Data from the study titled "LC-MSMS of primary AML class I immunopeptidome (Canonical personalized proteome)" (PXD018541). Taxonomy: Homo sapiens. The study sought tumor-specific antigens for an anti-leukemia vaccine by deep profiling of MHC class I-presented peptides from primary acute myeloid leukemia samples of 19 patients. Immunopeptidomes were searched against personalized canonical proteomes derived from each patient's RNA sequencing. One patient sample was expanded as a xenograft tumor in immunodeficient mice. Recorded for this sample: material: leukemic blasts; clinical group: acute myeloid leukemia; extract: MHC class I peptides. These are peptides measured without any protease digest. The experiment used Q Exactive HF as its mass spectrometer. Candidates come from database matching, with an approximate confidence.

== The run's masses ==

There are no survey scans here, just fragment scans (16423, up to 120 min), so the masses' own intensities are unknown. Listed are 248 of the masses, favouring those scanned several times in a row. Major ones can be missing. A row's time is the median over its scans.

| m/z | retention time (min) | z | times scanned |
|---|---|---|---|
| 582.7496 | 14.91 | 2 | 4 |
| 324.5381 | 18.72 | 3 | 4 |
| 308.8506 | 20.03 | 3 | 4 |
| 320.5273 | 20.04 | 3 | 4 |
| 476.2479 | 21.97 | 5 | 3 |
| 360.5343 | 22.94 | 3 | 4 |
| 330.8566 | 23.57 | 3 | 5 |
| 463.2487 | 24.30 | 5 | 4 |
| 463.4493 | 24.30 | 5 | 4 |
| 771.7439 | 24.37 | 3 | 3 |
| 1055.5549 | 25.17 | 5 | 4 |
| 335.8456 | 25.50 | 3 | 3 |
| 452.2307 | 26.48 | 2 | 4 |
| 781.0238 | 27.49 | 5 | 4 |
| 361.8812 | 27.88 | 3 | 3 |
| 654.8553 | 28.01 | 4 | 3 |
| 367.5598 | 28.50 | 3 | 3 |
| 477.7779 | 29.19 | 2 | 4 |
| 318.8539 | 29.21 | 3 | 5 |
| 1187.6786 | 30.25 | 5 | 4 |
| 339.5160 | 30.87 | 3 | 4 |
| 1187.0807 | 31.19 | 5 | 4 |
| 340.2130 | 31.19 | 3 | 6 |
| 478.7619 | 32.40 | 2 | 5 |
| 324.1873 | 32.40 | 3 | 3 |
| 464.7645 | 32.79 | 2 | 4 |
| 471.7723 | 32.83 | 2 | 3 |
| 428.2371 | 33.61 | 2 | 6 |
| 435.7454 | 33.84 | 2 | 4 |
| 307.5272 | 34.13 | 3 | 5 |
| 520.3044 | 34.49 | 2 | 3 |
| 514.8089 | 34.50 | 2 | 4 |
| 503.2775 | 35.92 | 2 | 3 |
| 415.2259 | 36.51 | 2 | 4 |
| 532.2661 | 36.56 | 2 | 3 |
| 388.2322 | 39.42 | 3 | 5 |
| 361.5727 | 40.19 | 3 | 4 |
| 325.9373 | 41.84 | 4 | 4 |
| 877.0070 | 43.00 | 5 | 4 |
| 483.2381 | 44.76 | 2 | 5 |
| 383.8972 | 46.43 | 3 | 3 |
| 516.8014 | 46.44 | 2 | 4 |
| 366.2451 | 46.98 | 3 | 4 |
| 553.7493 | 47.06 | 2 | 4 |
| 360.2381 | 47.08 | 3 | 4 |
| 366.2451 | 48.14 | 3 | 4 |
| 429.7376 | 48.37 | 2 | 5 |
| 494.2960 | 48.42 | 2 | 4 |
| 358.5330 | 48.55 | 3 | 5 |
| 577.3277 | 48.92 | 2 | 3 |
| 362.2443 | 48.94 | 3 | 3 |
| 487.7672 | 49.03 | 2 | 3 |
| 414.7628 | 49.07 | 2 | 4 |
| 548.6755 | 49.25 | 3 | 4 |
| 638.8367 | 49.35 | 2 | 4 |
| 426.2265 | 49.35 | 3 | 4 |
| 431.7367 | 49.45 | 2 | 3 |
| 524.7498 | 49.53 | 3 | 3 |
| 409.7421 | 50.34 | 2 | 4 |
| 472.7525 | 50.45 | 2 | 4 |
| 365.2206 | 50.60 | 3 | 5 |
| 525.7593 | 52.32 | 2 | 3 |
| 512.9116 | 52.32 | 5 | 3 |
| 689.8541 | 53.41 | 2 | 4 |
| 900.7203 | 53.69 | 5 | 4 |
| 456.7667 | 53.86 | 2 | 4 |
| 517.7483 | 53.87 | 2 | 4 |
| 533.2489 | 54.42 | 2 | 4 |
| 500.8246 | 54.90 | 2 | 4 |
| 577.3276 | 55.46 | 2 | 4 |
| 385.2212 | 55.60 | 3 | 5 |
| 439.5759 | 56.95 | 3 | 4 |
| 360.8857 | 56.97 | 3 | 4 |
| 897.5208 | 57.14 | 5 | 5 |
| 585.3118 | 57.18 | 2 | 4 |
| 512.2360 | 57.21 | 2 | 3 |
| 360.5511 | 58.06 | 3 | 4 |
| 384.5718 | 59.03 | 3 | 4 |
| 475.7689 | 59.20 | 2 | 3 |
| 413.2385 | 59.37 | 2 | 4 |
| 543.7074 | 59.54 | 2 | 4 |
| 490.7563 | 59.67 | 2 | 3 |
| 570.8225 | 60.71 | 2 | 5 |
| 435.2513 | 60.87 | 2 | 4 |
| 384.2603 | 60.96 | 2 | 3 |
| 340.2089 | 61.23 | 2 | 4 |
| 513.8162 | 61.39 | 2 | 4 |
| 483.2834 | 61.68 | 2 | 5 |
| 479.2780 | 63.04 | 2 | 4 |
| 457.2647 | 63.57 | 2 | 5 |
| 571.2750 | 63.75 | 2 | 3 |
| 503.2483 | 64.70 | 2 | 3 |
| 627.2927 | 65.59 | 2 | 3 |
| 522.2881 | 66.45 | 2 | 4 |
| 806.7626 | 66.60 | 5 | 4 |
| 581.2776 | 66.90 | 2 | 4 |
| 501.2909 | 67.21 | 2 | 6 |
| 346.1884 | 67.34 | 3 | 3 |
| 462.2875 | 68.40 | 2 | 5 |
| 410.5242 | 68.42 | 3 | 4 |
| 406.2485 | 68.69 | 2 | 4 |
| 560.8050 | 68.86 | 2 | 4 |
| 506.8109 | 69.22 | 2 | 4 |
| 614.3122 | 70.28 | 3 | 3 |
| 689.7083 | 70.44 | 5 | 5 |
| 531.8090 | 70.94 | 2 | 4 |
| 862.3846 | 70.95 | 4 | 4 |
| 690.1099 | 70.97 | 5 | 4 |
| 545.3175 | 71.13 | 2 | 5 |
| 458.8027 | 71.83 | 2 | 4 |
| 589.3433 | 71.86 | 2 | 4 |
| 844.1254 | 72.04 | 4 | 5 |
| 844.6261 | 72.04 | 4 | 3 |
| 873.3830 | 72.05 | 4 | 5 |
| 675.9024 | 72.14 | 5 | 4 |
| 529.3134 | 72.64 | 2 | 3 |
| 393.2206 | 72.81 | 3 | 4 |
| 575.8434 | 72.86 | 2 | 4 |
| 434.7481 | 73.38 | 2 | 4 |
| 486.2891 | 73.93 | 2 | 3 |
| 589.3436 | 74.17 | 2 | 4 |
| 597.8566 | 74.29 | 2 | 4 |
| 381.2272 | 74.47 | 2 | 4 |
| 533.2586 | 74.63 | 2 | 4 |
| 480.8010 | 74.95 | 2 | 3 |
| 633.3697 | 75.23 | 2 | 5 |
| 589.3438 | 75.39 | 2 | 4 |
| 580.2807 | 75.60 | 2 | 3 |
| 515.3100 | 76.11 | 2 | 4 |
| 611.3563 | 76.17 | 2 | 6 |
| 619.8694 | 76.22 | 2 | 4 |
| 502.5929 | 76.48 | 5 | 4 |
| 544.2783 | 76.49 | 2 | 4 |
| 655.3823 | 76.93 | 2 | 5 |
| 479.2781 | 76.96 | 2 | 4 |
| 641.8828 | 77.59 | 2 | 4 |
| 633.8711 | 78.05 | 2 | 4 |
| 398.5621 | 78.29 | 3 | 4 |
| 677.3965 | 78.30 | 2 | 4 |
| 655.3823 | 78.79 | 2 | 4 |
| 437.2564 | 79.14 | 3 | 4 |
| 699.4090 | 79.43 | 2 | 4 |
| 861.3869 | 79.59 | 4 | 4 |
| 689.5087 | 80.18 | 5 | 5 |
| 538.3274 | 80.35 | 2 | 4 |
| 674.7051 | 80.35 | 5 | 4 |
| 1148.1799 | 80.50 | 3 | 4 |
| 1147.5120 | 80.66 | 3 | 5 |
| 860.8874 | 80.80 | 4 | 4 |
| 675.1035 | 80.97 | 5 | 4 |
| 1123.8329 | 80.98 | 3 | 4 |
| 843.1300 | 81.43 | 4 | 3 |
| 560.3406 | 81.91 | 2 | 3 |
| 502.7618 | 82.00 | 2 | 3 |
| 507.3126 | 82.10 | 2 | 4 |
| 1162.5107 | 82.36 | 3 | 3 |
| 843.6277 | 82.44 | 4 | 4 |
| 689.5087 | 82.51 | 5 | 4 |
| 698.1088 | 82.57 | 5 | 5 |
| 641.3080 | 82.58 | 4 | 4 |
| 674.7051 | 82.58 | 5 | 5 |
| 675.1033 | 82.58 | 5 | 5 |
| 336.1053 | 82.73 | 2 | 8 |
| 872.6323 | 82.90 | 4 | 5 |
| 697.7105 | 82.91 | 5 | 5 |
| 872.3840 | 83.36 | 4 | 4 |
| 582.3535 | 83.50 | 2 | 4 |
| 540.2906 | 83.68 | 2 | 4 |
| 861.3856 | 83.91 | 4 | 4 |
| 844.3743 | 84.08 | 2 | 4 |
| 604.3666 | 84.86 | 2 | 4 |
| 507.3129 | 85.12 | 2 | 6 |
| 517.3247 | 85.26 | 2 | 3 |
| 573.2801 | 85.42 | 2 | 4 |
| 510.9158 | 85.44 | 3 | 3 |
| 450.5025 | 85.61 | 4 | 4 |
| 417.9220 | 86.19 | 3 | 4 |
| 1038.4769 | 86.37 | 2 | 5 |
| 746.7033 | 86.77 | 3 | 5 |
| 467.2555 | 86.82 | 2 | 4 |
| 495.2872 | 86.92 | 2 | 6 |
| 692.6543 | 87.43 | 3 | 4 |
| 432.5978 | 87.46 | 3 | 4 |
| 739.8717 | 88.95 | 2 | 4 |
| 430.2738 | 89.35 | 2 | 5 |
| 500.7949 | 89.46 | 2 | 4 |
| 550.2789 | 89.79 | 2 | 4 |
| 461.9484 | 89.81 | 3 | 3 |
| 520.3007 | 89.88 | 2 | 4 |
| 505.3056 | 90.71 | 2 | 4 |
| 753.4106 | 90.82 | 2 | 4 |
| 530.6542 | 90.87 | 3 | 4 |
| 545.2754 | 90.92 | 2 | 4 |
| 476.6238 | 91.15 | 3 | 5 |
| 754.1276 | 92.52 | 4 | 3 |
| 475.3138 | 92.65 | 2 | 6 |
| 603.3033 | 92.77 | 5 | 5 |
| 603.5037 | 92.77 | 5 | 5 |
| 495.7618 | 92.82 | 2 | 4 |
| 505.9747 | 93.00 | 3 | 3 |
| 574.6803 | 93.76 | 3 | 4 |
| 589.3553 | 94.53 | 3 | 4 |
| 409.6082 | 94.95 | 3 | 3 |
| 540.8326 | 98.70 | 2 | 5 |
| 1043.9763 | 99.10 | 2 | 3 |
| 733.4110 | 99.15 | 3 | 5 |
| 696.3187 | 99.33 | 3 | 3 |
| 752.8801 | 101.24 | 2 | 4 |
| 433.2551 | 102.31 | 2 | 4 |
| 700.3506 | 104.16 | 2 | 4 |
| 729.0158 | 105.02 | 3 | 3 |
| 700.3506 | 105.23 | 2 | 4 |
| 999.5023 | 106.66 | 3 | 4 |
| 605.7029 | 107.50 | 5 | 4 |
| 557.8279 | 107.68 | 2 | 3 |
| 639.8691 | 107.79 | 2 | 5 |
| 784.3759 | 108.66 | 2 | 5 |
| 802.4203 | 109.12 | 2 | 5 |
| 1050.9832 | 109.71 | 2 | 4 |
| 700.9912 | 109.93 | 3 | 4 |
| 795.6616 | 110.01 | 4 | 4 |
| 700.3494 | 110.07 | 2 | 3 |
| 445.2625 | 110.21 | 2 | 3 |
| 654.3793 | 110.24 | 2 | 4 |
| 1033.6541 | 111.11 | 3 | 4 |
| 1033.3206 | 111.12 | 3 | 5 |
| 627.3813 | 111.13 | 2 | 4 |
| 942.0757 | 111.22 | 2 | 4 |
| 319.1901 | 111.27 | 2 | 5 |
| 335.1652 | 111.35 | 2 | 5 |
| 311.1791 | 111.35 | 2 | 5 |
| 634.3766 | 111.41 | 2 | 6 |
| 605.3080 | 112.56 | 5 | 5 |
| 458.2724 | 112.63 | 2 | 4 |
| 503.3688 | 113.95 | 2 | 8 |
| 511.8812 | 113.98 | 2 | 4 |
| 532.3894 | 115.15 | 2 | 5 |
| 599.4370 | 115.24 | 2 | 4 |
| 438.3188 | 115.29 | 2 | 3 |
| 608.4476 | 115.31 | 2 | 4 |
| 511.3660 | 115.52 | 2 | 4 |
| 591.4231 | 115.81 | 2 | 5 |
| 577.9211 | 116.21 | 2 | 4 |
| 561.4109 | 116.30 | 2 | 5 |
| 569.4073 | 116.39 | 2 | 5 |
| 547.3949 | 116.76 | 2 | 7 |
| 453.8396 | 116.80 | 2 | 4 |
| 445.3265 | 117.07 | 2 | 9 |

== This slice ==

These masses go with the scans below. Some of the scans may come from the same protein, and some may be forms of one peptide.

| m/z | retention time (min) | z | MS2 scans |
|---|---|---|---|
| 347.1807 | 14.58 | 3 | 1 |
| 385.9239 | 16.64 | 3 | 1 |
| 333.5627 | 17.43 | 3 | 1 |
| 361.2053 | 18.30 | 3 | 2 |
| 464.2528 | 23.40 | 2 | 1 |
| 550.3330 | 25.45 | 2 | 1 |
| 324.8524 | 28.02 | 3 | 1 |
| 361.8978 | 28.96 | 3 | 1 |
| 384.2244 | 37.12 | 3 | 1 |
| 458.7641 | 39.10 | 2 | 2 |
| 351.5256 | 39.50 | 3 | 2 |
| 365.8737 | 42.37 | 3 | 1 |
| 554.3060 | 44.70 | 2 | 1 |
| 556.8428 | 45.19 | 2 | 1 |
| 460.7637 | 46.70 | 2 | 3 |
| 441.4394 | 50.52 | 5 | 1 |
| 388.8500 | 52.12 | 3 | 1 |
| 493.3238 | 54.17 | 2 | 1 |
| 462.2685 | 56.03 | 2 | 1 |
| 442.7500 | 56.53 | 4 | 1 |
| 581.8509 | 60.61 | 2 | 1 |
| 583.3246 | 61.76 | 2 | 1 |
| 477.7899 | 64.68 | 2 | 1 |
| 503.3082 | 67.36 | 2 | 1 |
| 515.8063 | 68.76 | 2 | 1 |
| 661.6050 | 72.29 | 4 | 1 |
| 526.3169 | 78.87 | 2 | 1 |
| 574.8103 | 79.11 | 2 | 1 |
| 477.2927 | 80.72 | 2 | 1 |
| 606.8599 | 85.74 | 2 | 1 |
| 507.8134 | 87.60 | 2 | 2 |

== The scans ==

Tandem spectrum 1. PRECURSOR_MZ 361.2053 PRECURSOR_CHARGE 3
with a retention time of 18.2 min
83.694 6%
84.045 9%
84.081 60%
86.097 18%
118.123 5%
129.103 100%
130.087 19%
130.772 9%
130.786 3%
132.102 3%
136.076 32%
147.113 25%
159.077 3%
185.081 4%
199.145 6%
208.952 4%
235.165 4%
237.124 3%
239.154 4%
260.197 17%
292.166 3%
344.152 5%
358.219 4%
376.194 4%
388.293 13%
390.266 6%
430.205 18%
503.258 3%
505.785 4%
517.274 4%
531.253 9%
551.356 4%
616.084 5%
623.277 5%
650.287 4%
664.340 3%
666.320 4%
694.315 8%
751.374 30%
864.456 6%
Shortlist:
1. ASRDTYKLK - 0.99
Protein: Transcriptional repressor CTCFL (CTCFL, Q8NI51) (or a close relative)
Matched peaks: 147.113 y1; 260.197 y2; 388.293 y3; 551.356 y4; 505.785 y8++; 159.077 b2; 430.205 b4; 531.253 b5; 694.315 b6; 129.103 y1-H2O; 130.087 y1-NH3; 503.258 a5; 666.320 a6; 84.081 imm. K-NH3; 86.097 imm. L/I; 136.076 imm. Y

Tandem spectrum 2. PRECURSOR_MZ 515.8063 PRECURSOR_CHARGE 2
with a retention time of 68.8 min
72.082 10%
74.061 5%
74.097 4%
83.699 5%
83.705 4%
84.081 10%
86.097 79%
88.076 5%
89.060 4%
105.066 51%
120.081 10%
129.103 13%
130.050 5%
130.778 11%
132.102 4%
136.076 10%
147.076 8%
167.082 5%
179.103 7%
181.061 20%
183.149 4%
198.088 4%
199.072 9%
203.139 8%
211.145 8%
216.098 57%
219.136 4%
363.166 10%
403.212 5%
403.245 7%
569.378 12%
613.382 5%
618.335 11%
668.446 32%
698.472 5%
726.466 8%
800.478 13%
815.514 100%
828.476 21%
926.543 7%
Shortlist:
1. SQFVRPLIA - 0.99
Protein: Chromodomain-helicase-DNA-binding protein 4 (CHD4, Q14839)
Matched peaks: 203.139 y2; 569.378 y5; 668.446 y6; 815.514 y7; 216.098 b2; 363.166 b3; 618.335 b5; 828.476 b7; 926.543 y8-NH3; 198.088 b2-H2O; 199.072 b2-NH3; 800.478 a7; 183.149 int. PL-CO; 211.145 int. PL; 403.245 int. FVR; 72.082 imm. V; 86.097 imm. L/I; 120.081 imm. F

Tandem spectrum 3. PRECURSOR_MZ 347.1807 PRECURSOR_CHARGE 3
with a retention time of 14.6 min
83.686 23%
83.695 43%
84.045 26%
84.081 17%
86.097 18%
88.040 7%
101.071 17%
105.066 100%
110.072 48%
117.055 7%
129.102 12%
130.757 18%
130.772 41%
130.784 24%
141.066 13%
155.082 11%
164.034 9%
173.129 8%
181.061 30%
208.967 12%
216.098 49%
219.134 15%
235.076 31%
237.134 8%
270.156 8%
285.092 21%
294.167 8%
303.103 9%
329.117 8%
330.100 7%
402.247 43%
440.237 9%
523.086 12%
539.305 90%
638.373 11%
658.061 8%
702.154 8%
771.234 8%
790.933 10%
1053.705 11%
Shortlist:
1. SQADVHRQV - 0.99
Protein: Transcription factor p65 (RELA, Q04206) (or a close relative)
Matched peaks: 402.247 y3; 539.305 y4; 270.156 y4++; 638.373 y5; 216.098 b2; 84.045 imm. Q-NH3; 88.040 imm. D; 101.071 imm. Q; 110.072 imm. H

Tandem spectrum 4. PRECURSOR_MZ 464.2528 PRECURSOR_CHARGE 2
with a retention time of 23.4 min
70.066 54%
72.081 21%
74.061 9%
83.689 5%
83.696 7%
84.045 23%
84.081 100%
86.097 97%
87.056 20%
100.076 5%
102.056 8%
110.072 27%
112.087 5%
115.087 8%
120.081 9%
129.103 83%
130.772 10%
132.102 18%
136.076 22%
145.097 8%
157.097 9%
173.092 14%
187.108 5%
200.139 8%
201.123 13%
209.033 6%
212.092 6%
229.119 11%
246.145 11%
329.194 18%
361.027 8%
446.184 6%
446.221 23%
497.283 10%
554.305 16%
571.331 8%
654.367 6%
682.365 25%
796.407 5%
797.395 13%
Shortlist:
1. ATRPAGQNL - 0.99
Protein: PH-interacting protein (PHIP, Q8WWQ0)
Matched peaks: 132.102 y1; 246.145 y2; 173.092 b2; 329.194 b3; 497.283 b5; 554.305 b6; 682.365 b7; 796.407 b8; 229.119 y2-NH3; 145.097 a2; 654.367 a7; 70.066 imm. P; 74.061 imm. T; 84.045 imm. Q-NH3; 86.097 imm. L/I; 87.056 imm. N; 112.087 imm. R-NH3

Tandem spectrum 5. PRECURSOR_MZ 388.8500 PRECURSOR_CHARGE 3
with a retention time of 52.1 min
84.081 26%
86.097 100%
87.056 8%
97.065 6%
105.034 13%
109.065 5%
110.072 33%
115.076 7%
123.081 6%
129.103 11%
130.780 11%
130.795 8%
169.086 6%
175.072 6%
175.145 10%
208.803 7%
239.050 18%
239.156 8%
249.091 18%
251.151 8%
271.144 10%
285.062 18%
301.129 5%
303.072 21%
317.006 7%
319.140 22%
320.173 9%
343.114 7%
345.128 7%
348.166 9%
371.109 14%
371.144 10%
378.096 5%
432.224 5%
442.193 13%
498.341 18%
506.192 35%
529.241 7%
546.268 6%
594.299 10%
Shortlist:
1. KM(ox)DDLNLHY - 0.99
Protein: SPRY domain-containing protein 3 (SPRYD3, Q8NCJ5)
Matched peaks: 319.140 y2; 432.224 y3; 546.268 y4; 506.192 b4; 301.129 y2-H2O; 529.241 y4-NH3; 442.193 b4-CH4SO; 378.096 int. M(ox)DD; 84.081 imm. K-NH3; 86.097 imm. L/I; 87.056 imm. N; 110.072 imm. H

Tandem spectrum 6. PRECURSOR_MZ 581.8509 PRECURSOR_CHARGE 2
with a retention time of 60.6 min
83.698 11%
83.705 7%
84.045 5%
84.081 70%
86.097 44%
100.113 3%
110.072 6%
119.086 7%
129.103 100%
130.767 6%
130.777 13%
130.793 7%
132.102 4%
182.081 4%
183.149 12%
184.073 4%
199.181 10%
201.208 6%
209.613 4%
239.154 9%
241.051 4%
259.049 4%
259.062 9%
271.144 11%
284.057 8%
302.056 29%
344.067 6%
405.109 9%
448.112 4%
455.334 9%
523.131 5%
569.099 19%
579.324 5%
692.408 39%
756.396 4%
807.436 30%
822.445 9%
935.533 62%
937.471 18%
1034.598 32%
Shortlist:
1. KVKDLRQYL - 0.99
Protein: E3 ubiquitin-protein ligase RNF34 (RNF34, Q969K3)
Matched peaks: 132.102 y1; 579.324 y4; 692.408 y5; 807.436 y6; 935.533 y7; 1034.598 y8; 84.045 imm. Q-NH3; 84.081 imm. K-NH3; 86.097 imm. L/I

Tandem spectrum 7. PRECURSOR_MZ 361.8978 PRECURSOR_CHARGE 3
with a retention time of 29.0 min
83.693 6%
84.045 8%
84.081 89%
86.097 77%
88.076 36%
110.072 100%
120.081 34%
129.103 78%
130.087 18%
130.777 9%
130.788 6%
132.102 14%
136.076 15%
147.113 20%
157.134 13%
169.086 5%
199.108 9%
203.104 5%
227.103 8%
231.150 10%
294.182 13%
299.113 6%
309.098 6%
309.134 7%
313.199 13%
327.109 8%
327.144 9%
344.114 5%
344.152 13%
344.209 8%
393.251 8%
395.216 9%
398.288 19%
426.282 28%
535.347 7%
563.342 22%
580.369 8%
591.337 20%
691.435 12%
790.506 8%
Shortlist:
1. RVGLHKVFK - 0.99
Protein: DNA topoisomerase 2-alpha (TOP2A, P11388)
Matched peaks: 147.113 y1; 294.182 y2; 393.251 y3; 313.199 b3; 426.282 b4; 563.342 b5; 691.435 b6; 790.506 b7; 129.103 y1-H2O; 130.087 y1-NH3; 398.288 a4; 535.347 a5; 84.081 imm. K-NH3; 86.097 imm. L/I; 110.072 imm. H; 120.081 imm. F

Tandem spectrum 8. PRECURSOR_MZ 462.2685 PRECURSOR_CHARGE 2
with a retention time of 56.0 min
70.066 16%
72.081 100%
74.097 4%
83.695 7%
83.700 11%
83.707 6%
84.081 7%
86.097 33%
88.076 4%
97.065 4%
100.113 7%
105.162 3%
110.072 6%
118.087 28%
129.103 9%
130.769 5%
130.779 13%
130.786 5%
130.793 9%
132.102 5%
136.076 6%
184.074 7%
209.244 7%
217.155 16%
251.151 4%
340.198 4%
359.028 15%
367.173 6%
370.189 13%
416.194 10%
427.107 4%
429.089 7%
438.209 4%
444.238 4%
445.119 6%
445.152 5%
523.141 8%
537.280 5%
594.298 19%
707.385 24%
Shortlist:
1. TQHAVGIVV - 0.99
Protein: Large ribosomal subunit protein eL21 (RPL21, P46778)
Matched peaks: 118.087 y1; 217.155 y2; 367.173 b3; 438.209 b4; 537.280 b5; 594.298 b6; 707.385 b7; 72.081 imm. V; 86.097 imm. L/I; 110.072 imm. H

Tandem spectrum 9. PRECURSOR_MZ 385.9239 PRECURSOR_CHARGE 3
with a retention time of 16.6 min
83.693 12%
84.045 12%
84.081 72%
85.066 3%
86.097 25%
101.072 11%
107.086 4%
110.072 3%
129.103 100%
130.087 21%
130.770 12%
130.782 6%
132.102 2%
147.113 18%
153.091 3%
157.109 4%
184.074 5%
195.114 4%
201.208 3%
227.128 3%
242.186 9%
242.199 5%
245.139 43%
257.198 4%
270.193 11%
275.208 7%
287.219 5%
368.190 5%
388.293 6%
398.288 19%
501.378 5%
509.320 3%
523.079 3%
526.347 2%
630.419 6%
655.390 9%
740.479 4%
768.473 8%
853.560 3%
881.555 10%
Shortlist:
1. RIKQEIIKK - 0.99
Protein: Vacuolar protein sorting-associated protein 53 homolog (VPS53, Q5VIR6)
Matched peaks: 147.113 y1; 275.208 y2; 388.293 y3; 501.378 y4; 630.419 y5; 270.193 b2; 398.288 b3; 526.347 b4; 655.390 b5; 768.473 b6; 881.555 b7; 129.103 y1-H2O; 130.087 y1-NH3; 257.198 y2-H2O; 509.320 b4-NH3; 242.199 a2; 740.479 a6; 853.560 a7; 84.045 imm. E-H2O; 84.081 imm. K-NH3; 86.097 imm. L/I; 101.072 imm. Q

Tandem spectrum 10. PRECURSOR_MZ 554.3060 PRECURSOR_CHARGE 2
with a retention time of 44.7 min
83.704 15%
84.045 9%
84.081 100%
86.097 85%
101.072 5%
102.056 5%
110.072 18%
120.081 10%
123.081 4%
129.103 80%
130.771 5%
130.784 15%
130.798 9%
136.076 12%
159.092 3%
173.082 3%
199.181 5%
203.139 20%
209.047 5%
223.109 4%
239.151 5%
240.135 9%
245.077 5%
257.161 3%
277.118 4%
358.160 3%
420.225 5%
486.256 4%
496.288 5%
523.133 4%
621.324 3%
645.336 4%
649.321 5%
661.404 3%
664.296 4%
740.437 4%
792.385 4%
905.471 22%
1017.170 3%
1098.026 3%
Shortlist:
1. KQYKDELLA - 0.99
Protein: DNA-dependent protein kinase catalytic subunit (PRKDC, P78527)
Matched peaks: 203.139 y2; 257.161 b2; 420.225 b3; 792.385 b6; 905.471 b7; 239.151 b2-H2O; 240.135 b2-NH3; 645.336 b5-H2O; 358.160 int. DEL; 486.256 int. KDEL; 84.045 imm. E-H2O; 84.081 imm. K-NH3; 86.097 imm. L/I; 101.072 imm. Q; 102.056 imm. E; 136.076 imm. Y

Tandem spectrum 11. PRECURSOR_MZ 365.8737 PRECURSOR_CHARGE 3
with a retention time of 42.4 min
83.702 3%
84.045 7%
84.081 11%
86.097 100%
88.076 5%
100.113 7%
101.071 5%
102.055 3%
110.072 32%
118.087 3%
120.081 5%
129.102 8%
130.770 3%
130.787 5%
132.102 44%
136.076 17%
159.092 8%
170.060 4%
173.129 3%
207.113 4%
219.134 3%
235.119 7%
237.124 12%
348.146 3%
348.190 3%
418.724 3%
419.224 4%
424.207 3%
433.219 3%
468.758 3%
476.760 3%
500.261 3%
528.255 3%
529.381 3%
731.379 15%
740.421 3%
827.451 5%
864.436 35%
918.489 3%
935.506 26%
Shortlist: unassigned

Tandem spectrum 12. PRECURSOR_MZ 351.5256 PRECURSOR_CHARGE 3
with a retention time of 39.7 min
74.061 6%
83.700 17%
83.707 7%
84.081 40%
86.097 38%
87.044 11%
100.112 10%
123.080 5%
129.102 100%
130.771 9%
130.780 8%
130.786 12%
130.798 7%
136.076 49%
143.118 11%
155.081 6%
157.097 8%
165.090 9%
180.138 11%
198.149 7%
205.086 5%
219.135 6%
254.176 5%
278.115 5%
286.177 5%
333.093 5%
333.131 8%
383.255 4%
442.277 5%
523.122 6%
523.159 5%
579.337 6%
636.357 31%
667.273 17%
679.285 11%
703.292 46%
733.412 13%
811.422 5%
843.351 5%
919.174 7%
Shortlist:
1. GVYPGHRPGL - 0.99
Protein: Tensin-2 (TNS2, Q63HR2)
Matched peaks: 286.177 y3; 442.277 y4; 579.337 y5; 636.357 y6; 733.412 y7; 157.097 b2; 129.102 a2; 155.081 int. PG; 86.097 imm. L/I; 136.076 imm. Y

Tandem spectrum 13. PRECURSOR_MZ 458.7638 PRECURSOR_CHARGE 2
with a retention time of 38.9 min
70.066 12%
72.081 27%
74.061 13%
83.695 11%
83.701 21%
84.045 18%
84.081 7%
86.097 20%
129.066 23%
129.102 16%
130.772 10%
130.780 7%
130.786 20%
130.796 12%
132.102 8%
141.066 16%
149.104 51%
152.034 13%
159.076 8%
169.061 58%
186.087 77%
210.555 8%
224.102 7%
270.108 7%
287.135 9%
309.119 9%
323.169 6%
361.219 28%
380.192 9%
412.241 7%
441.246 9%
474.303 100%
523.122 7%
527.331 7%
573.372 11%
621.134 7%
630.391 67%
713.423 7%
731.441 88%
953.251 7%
Shortlist:
1. GQTGVIRSV - 0.99
Protein: Transcription elongation factor SPT5 (SUPT5H, O00267)
Matched peaks: 361.219 y3; 474.303 y4; 573.372 y5; 630.391 y6; 731.441 y7; 186.087 b2; 287.135 b3; 169.061 b2-NH3; 270.108 b3-NH3; 141.066 int. TG-H2O; 159.076 int. TG; 72.081 imm. V; 74.061 imm. T; 84.045 imm. Q-NH3; 86.097 imm. L/I

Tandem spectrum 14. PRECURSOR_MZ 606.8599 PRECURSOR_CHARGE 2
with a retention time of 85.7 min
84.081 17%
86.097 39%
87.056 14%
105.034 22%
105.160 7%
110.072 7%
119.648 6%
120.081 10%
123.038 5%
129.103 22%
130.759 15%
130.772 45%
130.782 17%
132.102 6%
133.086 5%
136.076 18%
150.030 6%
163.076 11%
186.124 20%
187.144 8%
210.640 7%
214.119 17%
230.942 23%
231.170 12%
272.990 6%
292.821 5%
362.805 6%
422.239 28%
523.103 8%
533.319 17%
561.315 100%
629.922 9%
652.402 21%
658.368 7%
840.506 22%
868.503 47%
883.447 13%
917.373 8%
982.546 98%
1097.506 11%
Shortlist:
1. RQIYPPINVL - 0.99
Protein: V-type proton ATPase subunit B, brain isoform (ATP6V1B2, P21281) (or a close relative)
Matched peaks: 132.102 y1; 231.170 y2; 652.402 y6; 561.315 b4; 658.368 b5; 868.503 b7; 982.546 b8; 533.319 a4; 840.506 a7; 186.124 int. NV-CO; 214.119 int. NV; 422.239 int. PPIN; 86.097 imm. L/I; 87.056 imm. N; 136.076 imm. Y

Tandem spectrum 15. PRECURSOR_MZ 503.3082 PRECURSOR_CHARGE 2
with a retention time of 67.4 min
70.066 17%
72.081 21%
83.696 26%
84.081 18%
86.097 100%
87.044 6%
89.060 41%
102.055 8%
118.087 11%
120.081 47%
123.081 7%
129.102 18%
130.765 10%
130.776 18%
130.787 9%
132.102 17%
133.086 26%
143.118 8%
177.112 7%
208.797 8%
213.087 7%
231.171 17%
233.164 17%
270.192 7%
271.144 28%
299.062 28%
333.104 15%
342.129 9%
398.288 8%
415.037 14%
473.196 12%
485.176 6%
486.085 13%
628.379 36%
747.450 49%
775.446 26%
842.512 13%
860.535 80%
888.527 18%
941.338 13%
Shortlist:
1. RIKTEFLV - 0.98
Protein: Vacuolar protein sorting-associated protein 4B (VPS4B, O75351) (or a close relative)
Matched peaks: 118.087 y1; 231.171 y2; 270.192 b2; 398.288 b3; 628.379 b5; 775.446 b6; 888.527 b7; 747.450 a6; 860.535 a7; 72.081 imm. V; 84.081 imm. K-NH3; 86.097 imm. L/I; 102.055 imm. E; 120.081 imm. F

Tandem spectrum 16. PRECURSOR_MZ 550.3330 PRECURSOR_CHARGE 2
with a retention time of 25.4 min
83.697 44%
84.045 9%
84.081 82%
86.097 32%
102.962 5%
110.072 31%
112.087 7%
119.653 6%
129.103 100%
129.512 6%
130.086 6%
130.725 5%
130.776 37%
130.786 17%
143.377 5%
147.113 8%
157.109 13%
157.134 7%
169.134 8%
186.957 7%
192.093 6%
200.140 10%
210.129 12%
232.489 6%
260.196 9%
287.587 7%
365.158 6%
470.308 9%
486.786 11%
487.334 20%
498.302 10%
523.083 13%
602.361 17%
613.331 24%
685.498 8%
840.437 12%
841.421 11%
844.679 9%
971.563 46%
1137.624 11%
Shortlist:
1. RVLEDRALK - 0.98
Protein: Uncharacterized aarF domain-containing protein kinase 5 (ADCK5, Q3MIX3)
Matched peaks: 147.113 y1; 260.196 y2; 487.334 y4; 602.361 y5; 498.302 b4; 613.331 b5; 129.103 y1-H2O; 130.086 y1-NH3; 470.308 y4-NH3; 84.045 imm. E-H2O; 84.081 imm. K-NH3; 86.097 imm. L/I; 112.087 imm. R-NH3

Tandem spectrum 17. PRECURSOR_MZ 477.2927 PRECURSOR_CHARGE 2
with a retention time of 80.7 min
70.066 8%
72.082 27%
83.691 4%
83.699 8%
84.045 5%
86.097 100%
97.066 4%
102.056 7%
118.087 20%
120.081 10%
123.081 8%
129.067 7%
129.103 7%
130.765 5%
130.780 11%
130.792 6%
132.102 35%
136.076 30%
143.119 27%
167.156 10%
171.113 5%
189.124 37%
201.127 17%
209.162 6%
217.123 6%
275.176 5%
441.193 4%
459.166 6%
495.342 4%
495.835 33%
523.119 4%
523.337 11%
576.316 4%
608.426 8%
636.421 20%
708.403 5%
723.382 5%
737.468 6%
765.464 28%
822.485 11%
Shortlist:
1. LPRGVLEGL - 0.80
2. something else - 0.20
Protein: Suppressor APC domain-containing protein 2 (SAPCD2, Q86UD0), if the peptide is right
Matched peaks: 132.102 y1; 189.124 y2; 523.337 b5; 636.421 b6; 765.464 b7; 822.485 b8; 171.113 y2-H2O; 495.342 a5; 608.426 a6; 737.468 a7; 70.066 imm. P; 72.082 imm. V; 84.045 imm. E-H2O; 86.097 imm. L/I; 102.056 imm. E

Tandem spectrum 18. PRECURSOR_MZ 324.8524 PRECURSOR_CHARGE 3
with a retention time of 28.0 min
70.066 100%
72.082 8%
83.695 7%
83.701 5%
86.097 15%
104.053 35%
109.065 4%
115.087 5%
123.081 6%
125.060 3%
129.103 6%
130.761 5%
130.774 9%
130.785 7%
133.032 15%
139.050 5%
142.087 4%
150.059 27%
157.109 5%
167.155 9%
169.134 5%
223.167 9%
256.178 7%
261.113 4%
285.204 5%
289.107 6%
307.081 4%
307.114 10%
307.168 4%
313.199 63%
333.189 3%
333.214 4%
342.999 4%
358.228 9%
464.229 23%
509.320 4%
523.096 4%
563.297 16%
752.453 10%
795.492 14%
Shortlist:
1. RVGPVRSAM - 0.99
Protein: Tribbles homolog 1 (TRIB1, Q96RU8)
Matched peaks: 150.059 y1; 464.229 y4; 563.297 y5; 256.178 b2; 313.199 b3; 509.320 b5; 333.214 b6++; 752.453 b7; 285.204 a3; 70.066 imm. P; 72.082 imm. V; 104.053 imm. M

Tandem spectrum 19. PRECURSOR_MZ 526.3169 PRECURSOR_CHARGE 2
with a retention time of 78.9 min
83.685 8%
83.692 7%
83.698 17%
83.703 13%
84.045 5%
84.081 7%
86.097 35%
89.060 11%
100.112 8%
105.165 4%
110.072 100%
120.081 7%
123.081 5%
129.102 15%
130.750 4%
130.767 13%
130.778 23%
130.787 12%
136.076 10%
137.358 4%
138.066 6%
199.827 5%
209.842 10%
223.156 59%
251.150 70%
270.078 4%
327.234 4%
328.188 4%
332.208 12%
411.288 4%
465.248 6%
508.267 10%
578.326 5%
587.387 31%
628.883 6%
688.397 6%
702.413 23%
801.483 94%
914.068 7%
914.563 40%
Shortlist:
1. HLVDIVRSL - 0.99
Protein: E3 ubiquitin-protein ligase RNF135 (RNF135, Q8IUD6)
Matched peaks: 587.387 y5; 702.413 y6; 801.483 y7; 914.563 y8; 251.150 b2; 465.248 b4; 578.326 b5; 332.208 b3-H2O; 223.156 a2; 328.188 int. LVD; 86.097 imm. L/I; 110.072 imm. H

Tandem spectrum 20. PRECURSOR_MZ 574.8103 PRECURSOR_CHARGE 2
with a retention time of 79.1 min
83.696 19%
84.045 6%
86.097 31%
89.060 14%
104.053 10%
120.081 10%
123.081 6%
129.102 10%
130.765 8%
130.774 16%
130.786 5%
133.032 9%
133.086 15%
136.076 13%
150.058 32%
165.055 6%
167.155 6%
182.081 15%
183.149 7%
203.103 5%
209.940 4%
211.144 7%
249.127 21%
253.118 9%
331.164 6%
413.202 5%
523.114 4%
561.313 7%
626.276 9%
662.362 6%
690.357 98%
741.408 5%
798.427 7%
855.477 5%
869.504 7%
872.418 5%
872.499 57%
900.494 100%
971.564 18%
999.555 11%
Shortlist:
1. RQLYEPLVM - 0.99
Protein: DNA-dependent protein kinase catalytic subunit (PRKDC, P78527)
Matched peaks: 150.058 y1; 249.127 y2; 561.313 b4; 690.357 b5; 900.494 b7; 999.555 b8; 662.362 a5; 872.499 a7; 971.564 a8; 183.149 int. PL-CO; 211.144 int. PL; 84.045 imm. E-H2O; 86.097 imm. L/I; 104.053 imm. M; 136.076 imm. Y

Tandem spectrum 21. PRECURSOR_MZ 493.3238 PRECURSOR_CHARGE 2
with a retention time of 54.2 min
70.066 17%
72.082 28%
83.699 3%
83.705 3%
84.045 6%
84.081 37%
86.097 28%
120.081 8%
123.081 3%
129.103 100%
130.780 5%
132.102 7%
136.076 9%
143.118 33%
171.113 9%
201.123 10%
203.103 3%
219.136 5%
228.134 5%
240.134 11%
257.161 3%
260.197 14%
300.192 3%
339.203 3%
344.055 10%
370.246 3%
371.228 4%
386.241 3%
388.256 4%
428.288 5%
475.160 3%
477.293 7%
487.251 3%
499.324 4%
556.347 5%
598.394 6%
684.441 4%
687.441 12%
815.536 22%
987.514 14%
Shortlist:
1. AVKSLVQKL - 0.98
Protein: Rho GTPase-activating protein 15 (ARHGAP15, Q53QZ3)
Matched peaks: 132.102 y1; 260.197 y2; 388.256 y3; 687.441 y6; 815.536 y7; 171.113 b2; 386.241 b4; 499.324 b5; 598.394 b6; 370.246 y3-H2O; 371.228 y3-NH3; 143.118 a2; 300.192 int. SLV; 428.288 int. VKSL; 72.082 imm. V; 84.045 imm. Q-NH3; 84.081 imm. K-NH3; 86.097 imm. L/I

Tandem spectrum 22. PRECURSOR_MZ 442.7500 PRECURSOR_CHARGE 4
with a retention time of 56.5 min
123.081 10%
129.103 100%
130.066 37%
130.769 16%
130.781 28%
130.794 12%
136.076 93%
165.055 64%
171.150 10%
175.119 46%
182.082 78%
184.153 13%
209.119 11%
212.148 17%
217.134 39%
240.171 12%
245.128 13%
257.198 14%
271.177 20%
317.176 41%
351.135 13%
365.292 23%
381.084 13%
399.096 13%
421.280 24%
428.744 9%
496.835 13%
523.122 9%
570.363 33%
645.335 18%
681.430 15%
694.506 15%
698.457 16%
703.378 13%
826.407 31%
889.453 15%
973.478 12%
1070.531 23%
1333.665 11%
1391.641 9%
Shortlist:
1. KKKVVDPFSKKDWY - 0.90
Protein: Small ribosomal subunit protein eS1 (RPS3A, P61247)
Matched peaks: 182.082 y1; 826.407 y6; 973.478 y7; 1070.531 y8; 257.198 b2; 129.103 b2++; 698.457 b6; 240.171 b2-NH3; 681.430 b6-NH3; 703.378 int. PFSKKD; 136.076 imm. Y

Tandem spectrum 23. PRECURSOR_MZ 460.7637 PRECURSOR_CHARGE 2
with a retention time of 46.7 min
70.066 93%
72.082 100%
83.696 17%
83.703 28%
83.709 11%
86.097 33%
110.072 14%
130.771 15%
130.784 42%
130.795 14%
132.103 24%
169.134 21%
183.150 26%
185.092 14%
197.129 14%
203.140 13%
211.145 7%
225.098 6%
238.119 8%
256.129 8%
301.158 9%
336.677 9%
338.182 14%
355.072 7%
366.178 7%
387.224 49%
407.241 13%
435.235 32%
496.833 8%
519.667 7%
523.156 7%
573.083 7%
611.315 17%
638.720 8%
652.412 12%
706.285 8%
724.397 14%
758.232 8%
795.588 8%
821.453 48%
Shortlist:
1. VPISHPSAL - 0.85
2. VPLGHVDAI - 0.10
Protein: POU domain, class 4, transcription factor 2 (POU4F2, Q12837)
Matched peaks under the best match: 132.103 y1; 203.140 y2; 387.224 y4; 611.315 y6; 724.397 y7; 821.453 y8; 197.129 b2; 169.134 a2; 183.150 int. PI-CO; 185.092 int. PS; 211.145 int. PI; 225.098 int. SH; 238.119 int. PSA-H2O; 256.129 int. PSA; 338.182 int. ISH; 435.235 int. PISH; 70.066 imm. P; 72.082 imm. V; 86.097 imm. L/I; 110.072 imm. H

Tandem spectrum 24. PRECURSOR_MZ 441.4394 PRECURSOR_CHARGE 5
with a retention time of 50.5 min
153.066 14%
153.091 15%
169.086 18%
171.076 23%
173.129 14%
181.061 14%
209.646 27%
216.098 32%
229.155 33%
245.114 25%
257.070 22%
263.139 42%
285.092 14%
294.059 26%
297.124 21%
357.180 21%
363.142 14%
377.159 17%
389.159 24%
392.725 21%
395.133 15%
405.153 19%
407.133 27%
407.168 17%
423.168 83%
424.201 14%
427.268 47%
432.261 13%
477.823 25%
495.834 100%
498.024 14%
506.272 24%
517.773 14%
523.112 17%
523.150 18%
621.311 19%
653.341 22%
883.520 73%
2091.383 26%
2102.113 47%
Shortlist:
1. TNTKGKRRGTRYMFSRPF - 0.90
Protein: Large ribosomal subunit protein eL21 (RPL21, P46778)
Matched peaks: 263.139 y2; 506.272 y4; 653.341 y5; 2102.113 y17; 216.098 b2

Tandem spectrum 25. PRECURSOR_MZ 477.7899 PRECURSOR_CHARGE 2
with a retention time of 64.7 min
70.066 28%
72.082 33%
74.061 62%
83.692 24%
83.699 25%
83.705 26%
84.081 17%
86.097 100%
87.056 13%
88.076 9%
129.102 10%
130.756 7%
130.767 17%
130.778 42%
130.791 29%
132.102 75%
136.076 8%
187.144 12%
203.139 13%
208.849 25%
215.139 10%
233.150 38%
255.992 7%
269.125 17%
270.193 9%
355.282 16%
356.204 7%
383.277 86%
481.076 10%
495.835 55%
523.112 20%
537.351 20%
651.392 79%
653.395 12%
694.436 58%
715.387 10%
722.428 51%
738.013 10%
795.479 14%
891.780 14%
Shortlist:
1. RLLPGNATI - 0.99
Protein: Protein mono-ADP-ribosyltransferase PARP14 (PARP14, Q460N5)
Matched peaks: 132.102 y1; 233.150 y2; 270.193 b2; 383.277 b3; 537.351 b5; 651.392 b6; 722.428 b7; 215.139 y2-H2O; 355.282 a3; 694.436 a7; 269.125 int. PGN; 70.066 imm. P; 74.061 imm. T; 86.097 imm. L/I; 87.056 imm. N

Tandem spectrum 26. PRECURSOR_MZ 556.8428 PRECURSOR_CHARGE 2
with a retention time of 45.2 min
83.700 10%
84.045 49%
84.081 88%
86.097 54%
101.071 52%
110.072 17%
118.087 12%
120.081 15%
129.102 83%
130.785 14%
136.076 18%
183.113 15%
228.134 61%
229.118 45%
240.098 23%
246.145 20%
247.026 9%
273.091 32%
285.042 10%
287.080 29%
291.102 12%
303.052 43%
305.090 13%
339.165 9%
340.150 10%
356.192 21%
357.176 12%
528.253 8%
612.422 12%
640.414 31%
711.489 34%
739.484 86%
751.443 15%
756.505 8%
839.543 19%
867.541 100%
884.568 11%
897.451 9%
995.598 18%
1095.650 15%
Shortlist:
1. KIREIVQQV - 0.99
Protein: Insulin-like growth factor 2 mRNA-binding protein 2 (IGF2BP2, Q9Y6M1)
Matched peaks: 118.087 y1; 246.145 y2; 640.414 b5; 739.484 b6; 867.541 b7; 995.598 b8; 228.134 y2-H2O; 229.118 y2-NH3; 356.192 y3-H2O; 357.176 y3-NH3; 612.422 a5; 711.489 a6; 839.543 a7; 84.045 imm. E-H2O; 84.081 imm. K-NH3; 86.097 imm. L/I; 101.071 imm. Q

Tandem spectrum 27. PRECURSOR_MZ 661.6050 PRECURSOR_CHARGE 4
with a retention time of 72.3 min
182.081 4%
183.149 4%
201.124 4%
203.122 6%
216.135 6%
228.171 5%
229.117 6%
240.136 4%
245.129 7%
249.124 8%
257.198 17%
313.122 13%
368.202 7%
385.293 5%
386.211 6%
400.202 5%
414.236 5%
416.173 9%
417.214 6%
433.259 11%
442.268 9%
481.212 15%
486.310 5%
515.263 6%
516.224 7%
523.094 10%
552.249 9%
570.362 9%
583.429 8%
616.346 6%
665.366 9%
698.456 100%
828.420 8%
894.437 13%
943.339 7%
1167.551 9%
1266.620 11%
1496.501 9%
Shortlist:
1. KKKVVDPFSKKDWYDVKAPAM(ox)F - 0.90
Protein: Small ribosomal subunit protein eS1 (RPS3A, P61247)
Matched peaks: 313.122 y2; 481.212 y4; 552.249 y5; 894.437 y8; 257.198 b2; 385.293 b3; 583.429 b5; 698.456 b6; 249.124 y2-CH4SO; 417.214 y4-CH4SO; 616.346 y6-CH4SO; 216.135 int. SK; 228.171 int. KV; 240.136 int. APA; 245.129 int. PF; 414.236 int. DVKA; 442.268 int. KVVD

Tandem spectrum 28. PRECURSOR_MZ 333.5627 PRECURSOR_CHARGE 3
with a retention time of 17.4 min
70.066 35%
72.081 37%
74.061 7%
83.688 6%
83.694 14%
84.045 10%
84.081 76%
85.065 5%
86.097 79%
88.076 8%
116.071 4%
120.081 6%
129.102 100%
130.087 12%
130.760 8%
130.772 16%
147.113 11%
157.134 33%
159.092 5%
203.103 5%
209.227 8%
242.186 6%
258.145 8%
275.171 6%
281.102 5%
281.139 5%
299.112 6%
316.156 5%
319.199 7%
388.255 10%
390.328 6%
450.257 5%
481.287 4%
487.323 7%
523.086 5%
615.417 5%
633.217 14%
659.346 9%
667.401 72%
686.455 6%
Shortlist:
1. ALKAKVIQK - 0.99
Protein: Trinucleotide repeat-containing gene 18 protein (TNRC18, O15417)
Matched peaks: 147.113 y1; 74.061 y1++; 275.171 y2; 388.255 y3; 487.323 y4; 615.417 y5; 686.455 y6; 129.102 y1-H2O; 130.087 y1-NH3; 258.145 y2-NH3; 157.134 a2; 72.081 imm. V; 84.045 imm. Q-NH3; 84.081 imm. K-NH3; 86.097 imm. L/I

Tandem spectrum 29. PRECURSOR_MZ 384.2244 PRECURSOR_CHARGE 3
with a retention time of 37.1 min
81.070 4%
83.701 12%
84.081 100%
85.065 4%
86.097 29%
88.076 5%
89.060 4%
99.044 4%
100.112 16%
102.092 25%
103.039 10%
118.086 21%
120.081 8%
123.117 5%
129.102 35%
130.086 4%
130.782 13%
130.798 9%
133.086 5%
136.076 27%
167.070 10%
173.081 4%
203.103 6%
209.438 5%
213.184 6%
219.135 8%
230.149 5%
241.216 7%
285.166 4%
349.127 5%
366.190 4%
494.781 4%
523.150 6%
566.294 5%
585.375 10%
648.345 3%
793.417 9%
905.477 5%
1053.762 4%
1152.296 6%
Shortlist:
1. KTKNIREYV - 0.99
Protein: Receptor expression-enhancing protein 4 (REEP4, Q9H6H4)
Matched peaks: 118.086 y1; 566.294 y4; 793.417 y6; 230.149 b2; 585.375 b5; 84.081 imm. K-NH3; 86.097 imm. L/I; 136.076 imm. Y

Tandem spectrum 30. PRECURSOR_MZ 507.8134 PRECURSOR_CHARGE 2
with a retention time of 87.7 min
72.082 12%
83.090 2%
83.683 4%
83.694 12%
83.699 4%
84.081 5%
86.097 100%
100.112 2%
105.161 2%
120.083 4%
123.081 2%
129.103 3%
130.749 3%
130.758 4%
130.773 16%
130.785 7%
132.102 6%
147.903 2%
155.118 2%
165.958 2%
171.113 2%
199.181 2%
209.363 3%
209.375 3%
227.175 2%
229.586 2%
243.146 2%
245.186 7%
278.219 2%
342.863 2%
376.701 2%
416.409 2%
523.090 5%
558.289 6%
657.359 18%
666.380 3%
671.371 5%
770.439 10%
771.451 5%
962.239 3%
Shortlist: not identified

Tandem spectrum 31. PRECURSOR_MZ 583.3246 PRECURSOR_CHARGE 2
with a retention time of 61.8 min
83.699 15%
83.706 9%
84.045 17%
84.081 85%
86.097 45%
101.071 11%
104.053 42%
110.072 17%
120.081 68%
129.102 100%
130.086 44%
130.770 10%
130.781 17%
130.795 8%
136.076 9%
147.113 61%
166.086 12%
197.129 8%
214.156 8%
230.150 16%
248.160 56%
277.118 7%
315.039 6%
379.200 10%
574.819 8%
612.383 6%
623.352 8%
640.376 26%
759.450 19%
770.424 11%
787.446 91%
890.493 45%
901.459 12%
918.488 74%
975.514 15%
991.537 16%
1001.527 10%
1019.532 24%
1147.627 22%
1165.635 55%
Shortlist:
1. QIRELFMTK - 0.99
Protein: Lysosomal-trafficking regulator (LYST, Q99698)
Matched peaks: 147.113 y1; 248.160 y2; 379.200 y3; 640.376 b5; 787.446 b6; 918.488 b7; 1019.532 b8; 129.102 y1-H2O; 130.086 y1-NH3; 230.150 y2-H2O; 623.352 b5-NH3; 770.424 b6-NH3; 901.459 b7-NH3; 1001.527 b8-H2O; 101.071 a1; 214.156 a2; 612.383 a5; 759.450 a6; 890.493 a7; 991.537 a8; 1165.635 precursor; 84.045 imm. E-H2O; 84.081 imm. K-NH3; 86.097 imm. L/I; 104.053 imm. M; 120.081 imm. F

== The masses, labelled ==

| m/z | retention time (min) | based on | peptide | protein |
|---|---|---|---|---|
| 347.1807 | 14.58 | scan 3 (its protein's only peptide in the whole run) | SQADVHRQV | RELA (or a close relative) (rests on one peptide) |
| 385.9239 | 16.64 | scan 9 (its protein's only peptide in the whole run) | RIKQEIIKK | VPS53 (rests on one peptide) |
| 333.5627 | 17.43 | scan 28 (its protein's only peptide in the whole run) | ALKAKVIQK | TNRC18 (rests on one peptide) |
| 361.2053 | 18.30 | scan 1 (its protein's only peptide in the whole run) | ASRDTYKLK | CTCFL (or a close relative) (rests on one peptide) |
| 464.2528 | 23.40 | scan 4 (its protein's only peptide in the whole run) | ATRPAGQNL | PHIP (rests on one peptide) |
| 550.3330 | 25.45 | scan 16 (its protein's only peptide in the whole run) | RVLEDRALK | ADCK5 (rests on one peptide) |
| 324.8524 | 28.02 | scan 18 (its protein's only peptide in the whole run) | RVGPVRSAM | TRIB1 (rests on one peptide) |
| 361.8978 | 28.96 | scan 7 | RVGLHKVFK | TOP2A |
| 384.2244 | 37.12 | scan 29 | KTKNIREYV | REEP4 |
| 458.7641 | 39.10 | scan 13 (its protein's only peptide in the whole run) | GQTGVIRSV | SUPT5H (rests on one peptide) |
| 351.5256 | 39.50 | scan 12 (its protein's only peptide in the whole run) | GVYPGHRPGL | TNS2 (rests on one peptide) |
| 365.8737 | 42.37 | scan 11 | not assigned | - |
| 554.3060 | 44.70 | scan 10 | KQYKDELLA | PRKDC |
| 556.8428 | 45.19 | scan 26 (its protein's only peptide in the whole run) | KIREIVQQV | IGF2BP2 (rests on one peptide) |
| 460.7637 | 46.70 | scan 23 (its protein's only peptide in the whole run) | VPISHPSAL | POU4F2 (rests on one peptide) |
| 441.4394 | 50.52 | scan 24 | TNTKGKRRGTRYMFSRPF | RPL21 |
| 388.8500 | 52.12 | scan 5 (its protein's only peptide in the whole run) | KM(ox)DDLNLHY | SPRYD3 (rests on one peptide) |
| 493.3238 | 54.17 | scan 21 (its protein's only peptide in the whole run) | AVKSLVQKL | ARHGAP15 (rests on one peptide) |
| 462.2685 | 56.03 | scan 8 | TQHAVGIVV | RPL21 |
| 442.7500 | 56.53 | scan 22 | KKKVVDPFSKKDWY | RPS3A |
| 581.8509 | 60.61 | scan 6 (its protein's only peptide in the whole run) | KVKDLRQYL | RNF34 (rests on one peptide) |
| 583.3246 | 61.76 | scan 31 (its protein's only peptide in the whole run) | QIRELFMTK | LYST (rests on one peptide) |
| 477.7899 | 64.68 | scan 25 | RLLPGNATI | PARP14 |
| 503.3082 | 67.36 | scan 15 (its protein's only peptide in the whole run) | RIKTEFLV | VPS4B (or a close relative) (rests on one peptide) |
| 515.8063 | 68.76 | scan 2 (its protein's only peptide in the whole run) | SQFVRPLIA | CHD4 (rests on one peptide) |
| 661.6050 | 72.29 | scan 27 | KKKVVDPFSKKDWYDVKAPAM(ox)F | RPS3A |
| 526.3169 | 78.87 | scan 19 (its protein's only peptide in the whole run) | HLVDIVRSL | RNF135 (rests on one peptide) |
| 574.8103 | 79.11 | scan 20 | RQLYEPLVM | PRKDC |
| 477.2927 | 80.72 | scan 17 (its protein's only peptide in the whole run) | LPRGVLEGL (uncertain) | SAPCD2, if the peptide is right (rests on one peptide) |
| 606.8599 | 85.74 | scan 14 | RQIYPPINVL | ATP6V1B2 (or a close relative) |
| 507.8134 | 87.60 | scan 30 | not assigned | - |

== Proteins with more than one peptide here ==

- Scans 8 and 24: 2 peptides of Large ribosomal subunit protein eL21 (RPL21, P46778). These scans cover residues 2-19 and 68-76 of its 160 residues.
- Scans 10 and 20: 2 peptides of DNA-dependent protein kinase catalytic subunit (PRKDC, P78527). These scans cover residues 719-727 and 981-989 of its 4128 residues.
- Scans 22 and 27: 2 peptides of Small ribosomal subunit protein eS1 (RPS3A, P61247). These scans cover residues 18-39 of its 264 residues.